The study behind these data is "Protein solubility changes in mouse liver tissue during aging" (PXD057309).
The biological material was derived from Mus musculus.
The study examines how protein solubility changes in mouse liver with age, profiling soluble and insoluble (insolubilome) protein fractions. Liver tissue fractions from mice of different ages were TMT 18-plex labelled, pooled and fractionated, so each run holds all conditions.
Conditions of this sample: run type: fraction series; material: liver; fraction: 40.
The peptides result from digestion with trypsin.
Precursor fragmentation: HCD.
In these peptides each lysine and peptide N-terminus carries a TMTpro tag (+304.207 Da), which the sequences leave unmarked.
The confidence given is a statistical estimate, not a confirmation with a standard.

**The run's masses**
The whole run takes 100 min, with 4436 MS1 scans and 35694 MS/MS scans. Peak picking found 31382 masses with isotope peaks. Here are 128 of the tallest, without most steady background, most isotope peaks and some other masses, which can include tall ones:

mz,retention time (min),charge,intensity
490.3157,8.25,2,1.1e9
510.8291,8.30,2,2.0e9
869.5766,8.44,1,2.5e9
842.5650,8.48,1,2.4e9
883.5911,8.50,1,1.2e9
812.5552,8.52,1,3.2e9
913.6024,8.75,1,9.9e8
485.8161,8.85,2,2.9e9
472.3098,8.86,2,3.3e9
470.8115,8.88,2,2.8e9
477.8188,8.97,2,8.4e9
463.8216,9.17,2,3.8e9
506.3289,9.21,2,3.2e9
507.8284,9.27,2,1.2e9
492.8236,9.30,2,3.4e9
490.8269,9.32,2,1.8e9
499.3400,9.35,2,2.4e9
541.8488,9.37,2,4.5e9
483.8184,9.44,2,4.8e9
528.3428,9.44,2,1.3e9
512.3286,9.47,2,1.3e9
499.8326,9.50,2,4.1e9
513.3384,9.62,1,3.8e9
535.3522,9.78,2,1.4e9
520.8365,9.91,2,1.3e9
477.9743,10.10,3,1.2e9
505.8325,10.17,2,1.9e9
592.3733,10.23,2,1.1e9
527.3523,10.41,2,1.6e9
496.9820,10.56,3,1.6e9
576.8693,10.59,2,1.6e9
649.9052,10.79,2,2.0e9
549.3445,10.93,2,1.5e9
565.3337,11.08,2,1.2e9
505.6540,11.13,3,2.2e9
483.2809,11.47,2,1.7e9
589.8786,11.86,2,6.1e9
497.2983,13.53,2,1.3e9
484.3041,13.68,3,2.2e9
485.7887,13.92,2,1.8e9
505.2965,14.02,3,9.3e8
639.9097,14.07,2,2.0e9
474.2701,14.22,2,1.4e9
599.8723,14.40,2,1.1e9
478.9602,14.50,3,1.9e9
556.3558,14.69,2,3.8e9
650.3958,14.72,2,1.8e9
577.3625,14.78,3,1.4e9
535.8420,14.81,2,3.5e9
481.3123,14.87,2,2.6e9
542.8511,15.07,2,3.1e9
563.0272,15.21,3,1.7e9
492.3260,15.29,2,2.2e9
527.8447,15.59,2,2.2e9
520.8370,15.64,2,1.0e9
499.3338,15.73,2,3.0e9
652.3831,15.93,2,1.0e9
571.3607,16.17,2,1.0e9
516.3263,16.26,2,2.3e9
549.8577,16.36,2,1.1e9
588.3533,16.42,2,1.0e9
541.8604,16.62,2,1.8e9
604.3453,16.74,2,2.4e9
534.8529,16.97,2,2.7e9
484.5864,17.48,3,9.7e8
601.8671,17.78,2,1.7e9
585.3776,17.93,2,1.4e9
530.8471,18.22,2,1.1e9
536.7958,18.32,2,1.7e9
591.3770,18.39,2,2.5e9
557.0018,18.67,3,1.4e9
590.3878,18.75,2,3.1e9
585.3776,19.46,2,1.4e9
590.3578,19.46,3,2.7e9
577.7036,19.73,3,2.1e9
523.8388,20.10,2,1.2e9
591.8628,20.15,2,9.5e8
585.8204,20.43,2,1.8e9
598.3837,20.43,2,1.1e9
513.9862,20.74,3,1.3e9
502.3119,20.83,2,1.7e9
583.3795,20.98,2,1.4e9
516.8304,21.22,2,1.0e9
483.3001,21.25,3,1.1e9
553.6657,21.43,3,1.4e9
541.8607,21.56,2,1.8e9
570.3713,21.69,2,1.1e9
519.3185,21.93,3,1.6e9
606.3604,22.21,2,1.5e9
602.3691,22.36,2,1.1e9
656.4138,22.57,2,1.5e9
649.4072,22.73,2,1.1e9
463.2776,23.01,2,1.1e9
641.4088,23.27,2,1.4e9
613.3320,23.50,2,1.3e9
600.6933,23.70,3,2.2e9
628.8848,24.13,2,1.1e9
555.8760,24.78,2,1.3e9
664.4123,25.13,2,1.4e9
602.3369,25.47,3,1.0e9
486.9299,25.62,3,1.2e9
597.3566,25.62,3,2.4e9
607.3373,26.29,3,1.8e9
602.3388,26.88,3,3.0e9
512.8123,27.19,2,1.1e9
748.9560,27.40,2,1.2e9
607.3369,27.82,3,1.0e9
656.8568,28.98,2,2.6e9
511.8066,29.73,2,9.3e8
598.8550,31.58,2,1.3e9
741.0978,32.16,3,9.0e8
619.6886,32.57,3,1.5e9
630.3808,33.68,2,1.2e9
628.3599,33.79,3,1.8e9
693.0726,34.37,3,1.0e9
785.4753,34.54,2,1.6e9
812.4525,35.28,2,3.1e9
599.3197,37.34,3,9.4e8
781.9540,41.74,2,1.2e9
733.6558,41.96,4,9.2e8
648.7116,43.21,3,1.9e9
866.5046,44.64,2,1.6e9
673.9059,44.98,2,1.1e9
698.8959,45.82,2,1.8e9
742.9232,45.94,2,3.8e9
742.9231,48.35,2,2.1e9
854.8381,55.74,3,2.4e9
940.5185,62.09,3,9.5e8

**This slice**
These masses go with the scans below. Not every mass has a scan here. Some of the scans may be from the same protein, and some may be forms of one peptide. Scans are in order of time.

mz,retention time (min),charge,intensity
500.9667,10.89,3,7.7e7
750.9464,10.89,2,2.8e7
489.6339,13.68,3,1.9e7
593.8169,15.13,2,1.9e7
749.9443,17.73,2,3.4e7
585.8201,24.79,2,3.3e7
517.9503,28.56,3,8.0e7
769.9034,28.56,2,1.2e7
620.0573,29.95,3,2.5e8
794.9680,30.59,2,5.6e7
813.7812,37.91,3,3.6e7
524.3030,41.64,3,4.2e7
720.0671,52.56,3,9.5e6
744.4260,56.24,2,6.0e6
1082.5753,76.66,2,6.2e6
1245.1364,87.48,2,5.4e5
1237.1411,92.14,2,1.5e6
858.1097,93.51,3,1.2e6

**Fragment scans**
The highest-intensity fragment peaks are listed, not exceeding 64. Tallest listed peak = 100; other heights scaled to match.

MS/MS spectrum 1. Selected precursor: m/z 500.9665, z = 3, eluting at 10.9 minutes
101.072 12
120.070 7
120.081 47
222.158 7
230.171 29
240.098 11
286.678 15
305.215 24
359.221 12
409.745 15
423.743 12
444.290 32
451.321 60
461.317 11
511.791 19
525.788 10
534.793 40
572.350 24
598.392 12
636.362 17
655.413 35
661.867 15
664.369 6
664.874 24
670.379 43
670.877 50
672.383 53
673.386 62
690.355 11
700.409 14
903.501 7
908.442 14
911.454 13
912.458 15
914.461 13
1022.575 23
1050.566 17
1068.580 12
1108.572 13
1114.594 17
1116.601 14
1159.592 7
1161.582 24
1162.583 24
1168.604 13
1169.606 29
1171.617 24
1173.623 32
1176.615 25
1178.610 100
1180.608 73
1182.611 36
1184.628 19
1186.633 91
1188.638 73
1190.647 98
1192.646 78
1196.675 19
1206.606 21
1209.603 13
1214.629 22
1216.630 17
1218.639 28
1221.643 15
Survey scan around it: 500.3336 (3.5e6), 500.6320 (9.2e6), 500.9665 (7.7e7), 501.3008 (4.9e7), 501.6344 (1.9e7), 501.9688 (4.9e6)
Fragment matches: 451.321 y1, 120.081 imm. F, 655.413 y3, 572.350 b2-NH3, 305.215 whole tag, 1022.575 a6, 1050.566 b6, 286.678 b2-NH3++, 700.409 b3-NH3, 423.743 b4++, 101.072 imm. Q, 598.392 y2, 359.221 b3++, 461.317 b1, 525.788 b6++, 903.501 b5
Candidate: RQQEGFK
ID confidence: 99%

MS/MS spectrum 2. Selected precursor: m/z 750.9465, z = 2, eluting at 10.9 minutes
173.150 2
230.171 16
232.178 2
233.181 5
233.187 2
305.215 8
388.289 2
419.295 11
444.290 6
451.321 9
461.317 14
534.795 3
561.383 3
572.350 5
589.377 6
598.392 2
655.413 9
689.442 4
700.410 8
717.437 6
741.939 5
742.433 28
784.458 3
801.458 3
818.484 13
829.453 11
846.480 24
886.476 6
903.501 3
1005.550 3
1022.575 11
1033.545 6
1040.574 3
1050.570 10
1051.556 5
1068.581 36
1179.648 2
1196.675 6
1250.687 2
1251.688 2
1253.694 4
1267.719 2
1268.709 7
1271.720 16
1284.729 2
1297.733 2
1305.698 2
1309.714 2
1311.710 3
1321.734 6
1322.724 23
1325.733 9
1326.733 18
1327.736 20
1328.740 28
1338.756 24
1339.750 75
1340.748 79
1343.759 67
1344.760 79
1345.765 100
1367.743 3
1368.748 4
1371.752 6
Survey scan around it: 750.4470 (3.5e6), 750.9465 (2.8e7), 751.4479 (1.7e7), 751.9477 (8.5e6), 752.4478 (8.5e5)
The same neutral mass as scan 1, in a different charge state and at about the same time. The peaks in common include that scan's b1, b5, b6, y1, y2 and y3.
Fragment matches: 742.433 prec-NH3++, 846.480 b4, 461.317 b1, 818.484 a4, 829.453 b4-NH3, 1022.575 a6, 1050.570 b6, 655.413 y3, 451.321 y1, 305.215 whole tag, 700.410 b3-NH3, 886.476 b5-NH3, 1033.545 b6-NH3, 589.377 b2, 717.437 b3, 572.350 b2-NH3, 741.939 prec-H2O++, 689.442 a3, 561.383 a2, 784.458 y4, 1040.574 y6, 903.501 b5, 598.392 y2
Candidate: RQQEGFK
ID confidence: 99%

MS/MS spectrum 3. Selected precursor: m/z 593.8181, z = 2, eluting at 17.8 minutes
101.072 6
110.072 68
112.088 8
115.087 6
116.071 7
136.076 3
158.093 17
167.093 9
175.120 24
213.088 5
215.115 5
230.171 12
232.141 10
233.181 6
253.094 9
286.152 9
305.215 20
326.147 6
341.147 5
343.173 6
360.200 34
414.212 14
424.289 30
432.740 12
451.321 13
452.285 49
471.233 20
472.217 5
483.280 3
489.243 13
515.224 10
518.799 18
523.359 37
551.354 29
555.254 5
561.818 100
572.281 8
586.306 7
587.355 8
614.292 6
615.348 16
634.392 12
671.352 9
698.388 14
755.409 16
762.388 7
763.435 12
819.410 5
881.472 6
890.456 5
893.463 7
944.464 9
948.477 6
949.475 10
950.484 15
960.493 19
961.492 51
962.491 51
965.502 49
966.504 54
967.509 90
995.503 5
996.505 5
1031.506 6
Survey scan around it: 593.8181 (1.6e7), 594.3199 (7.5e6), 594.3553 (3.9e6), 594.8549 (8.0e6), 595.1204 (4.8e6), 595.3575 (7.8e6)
Fragment matches: 561.818 prec-CH4SO++, 452.285 b1, 523.359 a2, 360.200 y3, 424.289 a1, 551.354 b2, 175.120 y1, 305.215 whole tag, 471.233 y4-H2O, 158.093 y1-NH3, 698.388 b3, 489.243 y4, 634.392 b3-CH4SO, 763.435 b4-CH4SO, 232.141 y2, 671.352 y6-CH4SO, 572.281 y5-CH4SO, 112.088 imm. R-NH3, 101.072 imm. Q, 343.173 y3-NH3, 215.115 y2-NH3, 472.217 y4-NH3
Candidate: FVM[Oxidation]EQGR
ID confidence: 99%

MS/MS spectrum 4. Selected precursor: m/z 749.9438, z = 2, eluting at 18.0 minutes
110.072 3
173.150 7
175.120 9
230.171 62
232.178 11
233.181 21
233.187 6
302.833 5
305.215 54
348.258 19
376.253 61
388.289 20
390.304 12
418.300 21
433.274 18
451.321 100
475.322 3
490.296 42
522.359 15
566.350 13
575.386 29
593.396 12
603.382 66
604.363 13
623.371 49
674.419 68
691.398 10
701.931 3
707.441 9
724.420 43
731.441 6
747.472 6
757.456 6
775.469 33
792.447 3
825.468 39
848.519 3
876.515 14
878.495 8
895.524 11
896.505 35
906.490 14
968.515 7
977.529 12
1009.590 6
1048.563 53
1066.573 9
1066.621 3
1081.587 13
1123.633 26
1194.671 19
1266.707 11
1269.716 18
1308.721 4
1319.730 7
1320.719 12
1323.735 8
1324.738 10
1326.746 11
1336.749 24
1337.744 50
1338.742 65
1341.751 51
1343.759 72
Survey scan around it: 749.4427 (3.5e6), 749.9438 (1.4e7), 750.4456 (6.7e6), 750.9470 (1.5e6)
Fragment matches: 451.321 y1, 674.419 b5, 603.382 b4, 376.253 b1, 305.215 whole tag, 1048.563 b9, 623.371 y3, 724.420 y4, 490.296 b3, 825.468 y5, 896.505 y6, 775.469 b6, 575.386 a4, 1123.633 y9, 348.258 a1, 433.274 b2, 876.515 b7, 566.350 y2, 878.495 y6-H2O, 757.456 b6-H2O, 1009.590 y7, 747.472 a6, 848.519 a7, 1066.621 y8
Candidate: AGGLATTGDK
ID confidence: 99%
Likely also present: LGESTNAAK, charge 2, m/z 749.94; its peaks: 475.322 b2, 522.359 y2, 593.396 y3, 604.363 b3, 691.398 b4, 707.441 y4, 792.447 b5, 895.524 y6, 906.490 b6, 977.529 b7, 1081.587 y8

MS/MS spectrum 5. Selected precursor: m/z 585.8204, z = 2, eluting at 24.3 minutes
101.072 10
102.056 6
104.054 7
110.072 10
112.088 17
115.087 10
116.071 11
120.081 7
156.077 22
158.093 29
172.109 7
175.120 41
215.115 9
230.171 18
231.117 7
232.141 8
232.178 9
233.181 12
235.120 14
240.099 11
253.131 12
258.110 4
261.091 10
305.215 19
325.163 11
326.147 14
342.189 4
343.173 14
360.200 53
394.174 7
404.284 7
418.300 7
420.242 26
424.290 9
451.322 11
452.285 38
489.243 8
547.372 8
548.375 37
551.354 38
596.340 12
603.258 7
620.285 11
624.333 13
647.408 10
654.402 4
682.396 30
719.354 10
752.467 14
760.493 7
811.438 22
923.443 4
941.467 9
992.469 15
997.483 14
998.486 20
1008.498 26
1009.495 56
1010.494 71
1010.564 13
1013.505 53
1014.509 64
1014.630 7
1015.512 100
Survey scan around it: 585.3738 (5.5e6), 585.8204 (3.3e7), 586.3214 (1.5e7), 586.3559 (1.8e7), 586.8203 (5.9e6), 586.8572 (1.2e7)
Compared with scan 3, this peptide measures about 16.00 Da lighter. The peaks in common include that scan's b1, b2, y1, y2, y3 and y4. Moved by the same mass: scan 3's b3 to 682.396.
Fragment matches: 360.200 y3, 175.120 y1, 551.354 b2, 452.285 b1, 682.396 b3, 158.093 y1-NH3, 811.438 b4, 305.215 whole tag, 112.088 imm. R-NH3, 343.173 y3-NH3, 620.285 y5, 101.072 imm. Q, 719.354 y6, 424.290 a1, 215.115 y2-NH3, 232.141 y2, 489.243 y4, 120.081 imm. F, 603.258 y5-NH3, 104.054 imm. M, 102.056 imm. E, 654.402 a3, 342.189 y3-H2O
Candidate: FVMEQGR
ID confidence: 99%

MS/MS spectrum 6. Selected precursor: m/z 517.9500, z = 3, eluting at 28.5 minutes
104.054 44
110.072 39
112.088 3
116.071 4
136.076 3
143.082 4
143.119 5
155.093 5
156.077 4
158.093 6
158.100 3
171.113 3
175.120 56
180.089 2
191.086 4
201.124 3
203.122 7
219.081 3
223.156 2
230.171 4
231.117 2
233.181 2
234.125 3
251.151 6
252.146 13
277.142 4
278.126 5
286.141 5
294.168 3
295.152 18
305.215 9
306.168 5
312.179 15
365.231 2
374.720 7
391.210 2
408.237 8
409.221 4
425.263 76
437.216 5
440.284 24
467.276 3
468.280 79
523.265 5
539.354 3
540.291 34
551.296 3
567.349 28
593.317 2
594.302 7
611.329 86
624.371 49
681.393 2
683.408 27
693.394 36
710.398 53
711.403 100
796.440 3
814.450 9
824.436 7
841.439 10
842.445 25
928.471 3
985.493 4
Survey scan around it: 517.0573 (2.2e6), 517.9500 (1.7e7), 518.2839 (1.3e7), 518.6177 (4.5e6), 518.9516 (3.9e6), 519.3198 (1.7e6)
Fragment matches: 711.403 b4, 611.329 y5, 468.280 b1, 425.263 y3, 175.120 y1, 710.398 y6, 624.371 b3, 104.054 imm. M, 110.072 imm. H, 693.394 b4-H2O, 540.291 y4, 567.349 b2, 683.408 a4, 842.445 b5, 440.284 a1, 295.152 y2-NH3, 312.179 y2, 841.439 y7, 814.450 a5, 305.215 whole tag, 408.237 y3-NH3, 824.436 b5-H2O, 203.122 int(MV-CO), 594.302 y5-NH3, 251.151 int(IH), 158.093 y1-NH3, 523.265 y4-NH3, 143.119 int(VA-CO), 306.168 y5++, 437.216 int(ADIH), 286.141 int(VAD), 191.086 int(SM-CO), 985.493 y9, 171.113 int(VA), 539.354 a2, 219.081 int(SM), 136.076 imm. Y, 928.471 y8, 112.088 imm. R-NH3, 294.168 y2-H2O, 231.117 int(MV), 593.317 y5-H2O, 223.156 int(IH-CO)
Candidate: YVGSMVADIHR
ID confidence: 99%

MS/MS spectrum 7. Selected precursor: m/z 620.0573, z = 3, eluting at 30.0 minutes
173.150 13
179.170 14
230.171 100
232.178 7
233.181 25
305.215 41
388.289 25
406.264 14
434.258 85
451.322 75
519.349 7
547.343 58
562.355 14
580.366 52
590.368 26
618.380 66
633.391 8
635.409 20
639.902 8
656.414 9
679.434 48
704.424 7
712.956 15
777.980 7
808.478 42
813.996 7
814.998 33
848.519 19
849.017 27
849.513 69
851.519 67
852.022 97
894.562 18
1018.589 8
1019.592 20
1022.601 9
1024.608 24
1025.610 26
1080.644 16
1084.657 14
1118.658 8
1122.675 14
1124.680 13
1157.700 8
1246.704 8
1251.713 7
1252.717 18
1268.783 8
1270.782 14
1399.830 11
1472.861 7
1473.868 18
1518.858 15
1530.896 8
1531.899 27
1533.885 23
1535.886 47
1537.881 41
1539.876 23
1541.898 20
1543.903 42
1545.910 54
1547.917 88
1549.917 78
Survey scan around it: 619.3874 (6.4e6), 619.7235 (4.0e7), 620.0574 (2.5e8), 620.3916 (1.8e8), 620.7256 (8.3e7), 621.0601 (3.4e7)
Fragment matches: 434.258 b1, 451.322 y1, 618.380 b3, 547.343 b2, 580.366 y2, 679.434 y3, 808.478 y4, 305.215 whole tag, 590.368 b5++, 712.956 y7++, 406.264 a1, 562.355 y2-H2O, 656.414 y6++, 633.391 int(AKE), 639.902 b6++, 519.349 a2, 704.424 b7++
Candidate: ELAKEVEK
ID confidence: 99%

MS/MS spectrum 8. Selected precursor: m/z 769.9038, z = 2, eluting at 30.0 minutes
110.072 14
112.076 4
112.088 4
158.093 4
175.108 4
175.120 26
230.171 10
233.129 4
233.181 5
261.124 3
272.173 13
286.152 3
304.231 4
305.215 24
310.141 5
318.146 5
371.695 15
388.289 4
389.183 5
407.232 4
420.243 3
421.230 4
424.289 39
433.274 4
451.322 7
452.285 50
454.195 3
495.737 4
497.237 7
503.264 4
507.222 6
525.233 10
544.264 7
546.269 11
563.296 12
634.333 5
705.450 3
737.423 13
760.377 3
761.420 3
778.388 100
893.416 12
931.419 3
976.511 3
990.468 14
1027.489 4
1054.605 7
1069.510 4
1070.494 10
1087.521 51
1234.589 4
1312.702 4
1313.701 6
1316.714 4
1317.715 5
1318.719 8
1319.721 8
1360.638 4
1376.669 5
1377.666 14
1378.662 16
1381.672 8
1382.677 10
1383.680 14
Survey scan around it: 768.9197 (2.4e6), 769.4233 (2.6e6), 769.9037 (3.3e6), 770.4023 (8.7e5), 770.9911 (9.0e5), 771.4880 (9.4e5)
Fragment matches: 778.388 y8, 1087.521 y11, 452.285 b1, 424.289 a1, 175.120 y1, 305.215 whole tag, 990.468 y10, 563.296 y5, 893.416 y9, 546.269 y5-NH3, 1070.494 y11-NH3, 525.233 int(PPDGSA), 544.264 y11++, 634.333 y6, 310.141 int(PPD), 389.183 int(APYG), 318.146 int(PYG), 1069.510 y11-H2O, 158.093 y1-NH3, 495.737 y10++, 233.129 int(PY-CO), 112.088 imm. R-NH3, 976.511 b7, 454.195 int(PPDGS), 760.377 y8-H2O, 286.152 y3-NH3, 761.420 b4, 261.124 int(PY)
Candidate: FPPDGSAPYGAR
ID confidence: 99%

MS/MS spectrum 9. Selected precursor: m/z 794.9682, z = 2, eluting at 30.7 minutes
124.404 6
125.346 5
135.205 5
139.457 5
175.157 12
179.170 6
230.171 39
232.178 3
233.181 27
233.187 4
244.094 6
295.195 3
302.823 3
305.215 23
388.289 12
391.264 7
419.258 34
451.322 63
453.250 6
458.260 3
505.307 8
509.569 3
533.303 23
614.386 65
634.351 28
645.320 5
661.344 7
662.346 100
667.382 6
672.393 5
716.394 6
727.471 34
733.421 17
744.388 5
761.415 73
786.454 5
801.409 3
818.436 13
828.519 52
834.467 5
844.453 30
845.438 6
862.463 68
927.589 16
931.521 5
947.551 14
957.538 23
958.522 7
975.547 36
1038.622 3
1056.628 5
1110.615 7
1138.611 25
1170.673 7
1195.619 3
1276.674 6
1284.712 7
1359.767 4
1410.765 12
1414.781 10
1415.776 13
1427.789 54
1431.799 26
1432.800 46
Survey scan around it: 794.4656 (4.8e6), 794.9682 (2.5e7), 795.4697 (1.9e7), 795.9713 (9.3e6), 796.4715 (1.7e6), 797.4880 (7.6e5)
Fragment matches: 662.346 b3, 761.415 b4, 862.463 b5, 614.386 y2, 451.322 y1, 828.519 y4, 975.547 b6, 727.471 y3, 419.258 b1, 844.453 b5-H2O, 634.351 a3, 1138.611 b7, 305.215 whole tag, 957.538 b6-H2O, 533.303 b2, 733.421 a4, 927.589 y5, 947.551 a6, 505.307 a2, 391.264 a1, 958.522 b6-NH3, 1170.673 y7, 1110.615 a7, 244.094 int(NE), 845.438 b5-NH3, 1056.628 y6, 786.454 prec-NH3++, 645.320 b3-NH3, 744.388 b4-NH3, 834.467 a5, 1038.622 y6-H2O
Candidate: NNEVTLYK
ID confidence: 99%

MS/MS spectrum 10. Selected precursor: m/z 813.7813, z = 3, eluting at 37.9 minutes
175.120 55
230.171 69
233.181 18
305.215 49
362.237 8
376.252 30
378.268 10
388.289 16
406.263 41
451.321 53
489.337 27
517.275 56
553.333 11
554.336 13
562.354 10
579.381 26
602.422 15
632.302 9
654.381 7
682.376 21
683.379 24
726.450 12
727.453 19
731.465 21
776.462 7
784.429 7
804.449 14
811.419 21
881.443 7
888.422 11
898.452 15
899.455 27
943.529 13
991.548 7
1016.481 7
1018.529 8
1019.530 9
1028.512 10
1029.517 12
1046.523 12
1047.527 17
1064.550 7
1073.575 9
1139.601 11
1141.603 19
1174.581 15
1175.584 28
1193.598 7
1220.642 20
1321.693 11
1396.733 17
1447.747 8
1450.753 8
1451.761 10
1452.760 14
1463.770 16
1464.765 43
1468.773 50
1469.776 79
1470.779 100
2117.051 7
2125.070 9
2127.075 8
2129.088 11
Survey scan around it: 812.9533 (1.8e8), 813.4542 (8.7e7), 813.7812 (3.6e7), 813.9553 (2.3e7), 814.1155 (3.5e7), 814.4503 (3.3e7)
Fragment matches: 517.275 y4, 175.120 y1, 305.215 whole tag, 376.252 b1, 489.337 b2, 731.465 b4, 602.422 b3, 888.422 y7, 632.302 y5, 776.462 b8++, 991.548 b6, 1016.481 y8
Candidate: ALIEMEKQQQDQVDR
ID confidence: 99%
Likely also present: TFEESFQK, charge 2, m/z 812.45; its peaks: 451.321 y1, 553.333 b2, 579.381 y2, 682.376 b3, 726.450 y3, 811.419 b4, 898.452 b5

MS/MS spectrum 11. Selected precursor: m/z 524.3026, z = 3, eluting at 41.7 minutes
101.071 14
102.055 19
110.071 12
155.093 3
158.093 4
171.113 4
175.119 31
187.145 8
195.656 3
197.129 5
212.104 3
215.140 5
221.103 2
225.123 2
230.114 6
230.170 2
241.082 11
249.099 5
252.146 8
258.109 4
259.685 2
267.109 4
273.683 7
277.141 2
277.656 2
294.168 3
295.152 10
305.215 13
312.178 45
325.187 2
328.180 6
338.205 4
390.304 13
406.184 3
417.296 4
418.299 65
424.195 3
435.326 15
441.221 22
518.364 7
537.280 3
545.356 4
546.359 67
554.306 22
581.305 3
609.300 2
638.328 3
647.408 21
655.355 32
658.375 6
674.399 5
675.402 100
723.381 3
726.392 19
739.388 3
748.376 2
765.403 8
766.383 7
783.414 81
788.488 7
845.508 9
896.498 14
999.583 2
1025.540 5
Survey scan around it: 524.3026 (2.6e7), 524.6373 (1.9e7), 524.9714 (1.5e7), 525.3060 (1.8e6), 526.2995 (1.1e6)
Fragment matches: 675.402 b3, 783.414 y7, 546.359 b2, 418.299 b1, 312.178 y2, 655.355 y5, 175.119 y1, 554.306 y4, 441.221 y3, 647.408 a3, 102.055 imm. E, 726.392 y6, 101.071 imm. Q, 896.498 y8, 390.304 a1, 305.215 whole tag, 110.071 imm. H, 295.152 y2-NH3, 845.508 b5, 765.403 y7-H2O, 187.145 int(TL-CO), 788.488 b4, 766.383 y7-NH3, 518.364 a2, 658.375 b3-NH3, 328.180 y5++, 230.114 int(GAT), 1025.540 y9, 197.129 int(TL-H2O), 215.140 int(TL), 249.099 int(EH-H2O), 171.113 int(LG), 158.093 y1-NH3, 267.109 int(EH), 258.109 int(QE), 424.195 y3-NH3, 294.168 y2-H2O, 212.104 int(GAT-H2O), 537.280 y4-NH3, 638.328 y5-NH3, 277.656 y4++, 999.583 b7-H2O
Candidate: LQELGATLEHR
ID confidence: 99%

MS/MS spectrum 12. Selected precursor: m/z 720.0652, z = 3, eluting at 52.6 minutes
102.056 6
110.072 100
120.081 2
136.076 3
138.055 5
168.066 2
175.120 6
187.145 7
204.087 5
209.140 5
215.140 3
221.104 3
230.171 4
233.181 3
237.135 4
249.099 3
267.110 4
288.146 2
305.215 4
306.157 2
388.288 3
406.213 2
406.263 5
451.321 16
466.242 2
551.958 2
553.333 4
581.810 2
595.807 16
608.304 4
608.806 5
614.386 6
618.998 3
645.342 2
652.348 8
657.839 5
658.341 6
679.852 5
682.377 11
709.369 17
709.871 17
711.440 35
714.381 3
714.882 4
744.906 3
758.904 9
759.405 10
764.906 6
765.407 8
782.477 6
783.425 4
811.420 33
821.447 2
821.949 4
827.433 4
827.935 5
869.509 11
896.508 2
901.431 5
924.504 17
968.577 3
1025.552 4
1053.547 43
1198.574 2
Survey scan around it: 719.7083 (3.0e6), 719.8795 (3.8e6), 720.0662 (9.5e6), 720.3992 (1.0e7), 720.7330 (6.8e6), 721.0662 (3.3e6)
Fragment matches: 110.072 imm. H, 1053.547 b6, 711.440 y3, 811.420 b4, 924.504 b5, 451.321 y1, 595.807 b7++, 869.509 y5, 682.377 b3, 782.477 y4, 102.056 imm. E, 614.386 y2, 679.852 b9-H2O++, 406.263 b1, 209.140 int(HV-CO), 267.110 int(EH), 237.135 int(HV), 553.333 b2, 305.215 whole tag, 1025.552 a6, 783.425 a4, 968.577 y6, 136.076 imm. Y, 249.099 int(EH-H2O), 120.081 imm. F, 645.342 b8++, 896.508 a5
Candidate: TFEELEHVSAPYK
ID confidence: 99%

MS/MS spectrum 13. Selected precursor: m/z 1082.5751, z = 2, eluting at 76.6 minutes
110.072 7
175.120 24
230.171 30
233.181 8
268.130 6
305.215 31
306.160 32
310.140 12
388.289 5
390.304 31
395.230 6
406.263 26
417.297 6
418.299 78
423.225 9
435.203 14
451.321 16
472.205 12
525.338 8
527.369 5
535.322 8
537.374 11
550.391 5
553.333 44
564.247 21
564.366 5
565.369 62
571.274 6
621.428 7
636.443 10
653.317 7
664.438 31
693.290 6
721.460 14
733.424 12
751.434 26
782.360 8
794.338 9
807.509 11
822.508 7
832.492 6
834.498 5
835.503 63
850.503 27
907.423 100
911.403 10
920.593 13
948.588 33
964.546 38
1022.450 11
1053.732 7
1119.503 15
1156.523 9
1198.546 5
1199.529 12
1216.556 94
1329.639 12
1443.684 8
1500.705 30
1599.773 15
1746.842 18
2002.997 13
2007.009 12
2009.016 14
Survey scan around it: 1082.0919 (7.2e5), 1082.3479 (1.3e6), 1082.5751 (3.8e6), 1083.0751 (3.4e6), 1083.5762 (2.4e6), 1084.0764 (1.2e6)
Fragment matches: 907.423 y7, 1216.556 y10, 418.299 b1, 835.503 b5, 565.369 b2, 948.588 b6, 306.160 y2, 305.215 whole tag, 664.438 b3, 390.304 a1, 1500.705 y13, 175.120 y1, 564.247 y4, 1746.842 y15, 1599.773 y14, 1119.503 y9, 721.460 b4, 435.203 y3, 920.593 a6, 310.140 int(PPD), 1329.639 y11, 1199.529 y10-NH3, 537.374 a2, 807.509 a5, 1022.450 y8, 636.443 a3, 794.338 y6, 423.225 int(LPPD), 1443.684 y12, 653.317 int(PPDITE), 693.290 y5, 1198.546 y10-H2O
Candidate: LFVGNLPPDITEEEMR
ID confidence: 99%

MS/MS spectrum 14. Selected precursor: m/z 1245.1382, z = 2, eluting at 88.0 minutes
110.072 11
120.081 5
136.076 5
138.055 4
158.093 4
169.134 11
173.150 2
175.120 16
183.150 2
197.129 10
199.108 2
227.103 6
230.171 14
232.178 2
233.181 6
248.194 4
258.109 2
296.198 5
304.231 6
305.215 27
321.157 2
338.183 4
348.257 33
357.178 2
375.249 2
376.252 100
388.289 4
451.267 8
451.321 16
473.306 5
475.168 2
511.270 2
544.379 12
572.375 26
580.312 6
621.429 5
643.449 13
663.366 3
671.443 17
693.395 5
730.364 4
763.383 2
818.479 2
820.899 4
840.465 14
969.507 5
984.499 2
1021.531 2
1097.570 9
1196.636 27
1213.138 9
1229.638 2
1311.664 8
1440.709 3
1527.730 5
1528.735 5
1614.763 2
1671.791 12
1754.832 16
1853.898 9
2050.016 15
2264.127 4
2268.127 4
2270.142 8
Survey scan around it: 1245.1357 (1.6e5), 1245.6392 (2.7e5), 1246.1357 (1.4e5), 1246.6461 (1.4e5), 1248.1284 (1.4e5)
Fragment matches: 376.252 b1, 348.257 a1, 305.215 whole tag, 1196.636 y9, 572.375 b3, 671.443 b4, 175.120 y1, 1754.832 y15-CH4SO, 2050.016 y18-CH4SO, 840.465 y6, 643.449 a4, 544.379 a3, 1671.791 y14, 169.134 int(PV-CO), 197.129 int(PV), 1853.898 y16-CH4SO, 1213.138 prec-CH4SO++, 1097.570 y8, 1311.664 y10, 451.267 y3, 580.312 y4, 1528.735 y12 13C, 473.306 b2, 1527.730 y12, 693.395 y5, 120.081 imm. F, 136.076 imm. Y, 969.507 y7, 296.198 int(PVV), 338.183 y2, 158.093 y1-NH3, 1440.709 y11, 321.157 y2-NH3, 1229.638 b10-CH4SO, 1614.763 y13, 258.109 int(QE), 818.479 b5, 357.178 int(VQE)
Candidate: APVVM[Oxidation]GSSEDVQEFLEIYR
ID confidence: 99%

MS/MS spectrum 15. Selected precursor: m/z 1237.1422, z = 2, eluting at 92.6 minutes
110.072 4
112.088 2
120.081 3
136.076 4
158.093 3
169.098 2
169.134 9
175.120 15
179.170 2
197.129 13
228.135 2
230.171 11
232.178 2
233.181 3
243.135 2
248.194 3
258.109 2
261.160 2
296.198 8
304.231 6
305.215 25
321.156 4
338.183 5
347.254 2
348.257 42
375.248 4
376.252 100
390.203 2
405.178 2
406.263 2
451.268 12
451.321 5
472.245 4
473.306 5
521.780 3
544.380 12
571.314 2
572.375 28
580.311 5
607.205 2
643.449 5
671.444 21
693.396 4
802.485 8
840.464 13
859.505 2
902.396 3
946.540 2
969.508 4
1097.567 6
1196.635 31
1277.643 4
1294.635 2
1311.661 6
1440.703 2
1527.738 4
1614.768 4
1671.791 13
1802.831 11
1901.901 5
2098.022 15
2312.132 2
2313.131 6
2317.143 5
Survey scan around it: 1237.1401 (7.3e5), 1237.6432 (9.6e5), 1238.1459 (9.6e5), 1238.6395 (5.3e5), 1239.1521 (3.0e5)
Relative to scan 14, this peptide measures about 15.99 Da lighter. Shared peaks include that scan's y7, y8, y9, y10, y11, y12, y13 and y14. Shifted by that mass: that scan's b5 to 802.485.
Fragment matches: 376.252 b1, 348.257 a1, 1196.635 y9, 572.375 b3, 305.215 whole tag, 671.444 b4, 2098.022 y18, 175.120 y1, 840.464 y6, 1671.791 y14, 197.129 int(PV), 544.380 a3, 451.268 y3, 1802.831 y15, 169.134 int(PV-CO), 802.485 b5, 296.198 int(PVV), 1311.661 y10, 1097.567 y8, 1901.901 y16, 473.306 b2, 643.449 a4, 338.183 y2, 580.311 y4, 969.508 y7, 1527.738 y12, 693.396 y5, 1277.643 b10, 136.076 imm. Y, 321.156 y2-NH3, 1614.768 y13, 120.081 imm. F, 158.093 y1-NH3, 1440.703 y11, 390.203 int(EFL), 946.540 b7, 859.505 b6, 243.135 int(LE), 258.109 int(QE), 405.178 int(QEF), 112.088 imm. R-NH3, 228.135 int(VQ), 1294.635 y10-NH3, 261.160 int(FL)
Candidate: APVVMGSSEDVQEFLEIYR
ID confidence: 99%

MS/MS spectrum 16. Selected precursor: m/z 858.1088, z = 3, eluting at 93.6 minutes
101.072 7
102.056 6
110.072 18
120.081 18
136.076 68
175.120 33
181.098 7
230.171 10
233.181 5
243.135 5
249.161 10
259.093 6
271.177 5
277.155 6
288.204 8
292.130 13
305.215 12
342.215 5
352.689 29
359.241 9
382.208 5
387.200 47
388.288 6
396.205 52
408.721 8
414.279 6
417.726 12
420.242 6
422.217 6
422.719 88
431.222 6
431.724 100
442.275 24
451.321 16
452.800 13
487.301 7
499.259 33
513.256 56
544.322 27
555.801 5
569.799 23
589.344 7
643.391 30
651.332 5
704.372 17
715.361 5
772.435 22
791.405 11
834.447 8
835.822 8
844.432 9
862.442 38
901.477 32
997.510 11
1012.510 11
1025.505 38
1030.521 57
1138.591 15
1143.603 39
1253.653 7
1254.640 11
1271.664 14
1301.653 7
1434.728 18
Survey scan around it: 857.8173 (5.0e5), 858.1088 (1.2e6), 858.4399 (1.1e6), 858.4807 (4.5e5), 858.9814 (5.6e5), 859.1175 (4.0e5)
Fragment matches: 431.724 b5++, 422.719 b5-H2O++, 136.076 imm. Y, 1030.521 y9, 513.256 b6++, 396.205 b4++, 387.200 b4-H2O++, 1143.603 y10, 862.442 b5, 1025.505 b6, 175.120 y1, 901.477 y8, 643.391 y6, 352.689 b3++, 544.322 y5, 442.275 b1, 569.799 b7++, 772.435 y7, 110.072 imm. H, 1434.728 y12, 120.081 imm. F, 704.372 b3, 1138.591 b7, 1271.664 y11, 292.130 int(YQ), 305.215 whole tag, 791.405 b4, 1254.640 y11-NH3, 997.510 a6, 1012.510 y9-H2O, 249.161 int(YL-CO), 844.432 b5-H2O, 359.241 y3, 834.447 a5, 288.204 y2, 1301.653 b8, 589.344 b2, 487.301 y4, 101.072 imm. Q, 1253.653 y11-H2O, 102.056 imm. E, 277.155 int(YL), 259.093 int(EE), 414.279 a1, 715.361 b9++, 243.135 int(IE), 651.332 b8++, 342.215 y3-NH3, 271.177 y2-NH3
Candidate: HFDSAYLYQIEEEVGQAIR
ID confidence: 99%

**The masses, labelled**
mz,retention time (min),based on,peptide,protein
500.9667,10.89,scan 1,RQQEGFK,Nono
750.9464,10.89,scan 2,RQQEGFK,Nono
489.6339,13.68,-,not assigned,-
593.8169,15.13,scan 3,FVM[Oxidation]EQGR,Fbp1
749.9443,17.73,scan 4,AGGLATTGDK,Fbp1
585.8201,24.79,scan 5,FVMEQGR,Fbp1
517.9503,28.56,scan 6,YVGSMVADIHR,Fbp1
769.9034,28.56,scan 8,FPPDGSAPYGAR,Fbp1
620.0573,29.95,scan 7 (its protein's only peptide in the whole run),ELAKEVEK,Hibadh (rests on one peptide)
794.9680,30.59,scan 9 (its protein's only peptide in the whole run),NNEVTLYK,Fmo3 (rests on one peptide)
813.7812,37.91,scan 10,ALIEMEKQQQDQVDR,Nono
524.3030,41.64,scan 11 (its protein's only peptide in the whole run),LQELGATLEHR,Thtpa (rests on one peptide)
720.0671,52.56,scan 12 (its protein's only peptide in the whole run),TFEELEHVSAPYK,Srbd1 (rests on one peptide)
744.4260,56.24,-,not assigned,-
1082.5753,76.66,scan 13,LFVGNLPPDITEEEMR,Nono
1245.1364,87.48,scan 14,APVVM[Oxidation]GSSEDVQEFLEIYR,Fbp1
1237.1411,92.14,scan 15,APVVMGSSEDVQEFLEIYR,Fbp1
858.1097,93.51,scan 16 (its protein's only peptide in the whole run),HFDSAYLYQIEEEVGQAIR,Akr1c14 (rests on one peptide)

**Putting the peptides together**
- Scans 1, 2, 10 and 13: 3 peptides of Non-POU domain-containing octamer-binding protein (Nono, Q99K48). These scans cover residues 78-93, 275-289 and 367-373 of its 473 residues.
- Scans 3, 4, 5, 6, 8, 14 and 15: 5 peptides of Fructose-1,6-bisphosphatase 1 (Fbp1, Q9QXD6). These scans cover residues 17-23, 233-255, 292-301 and 315-333 of its 338 residues.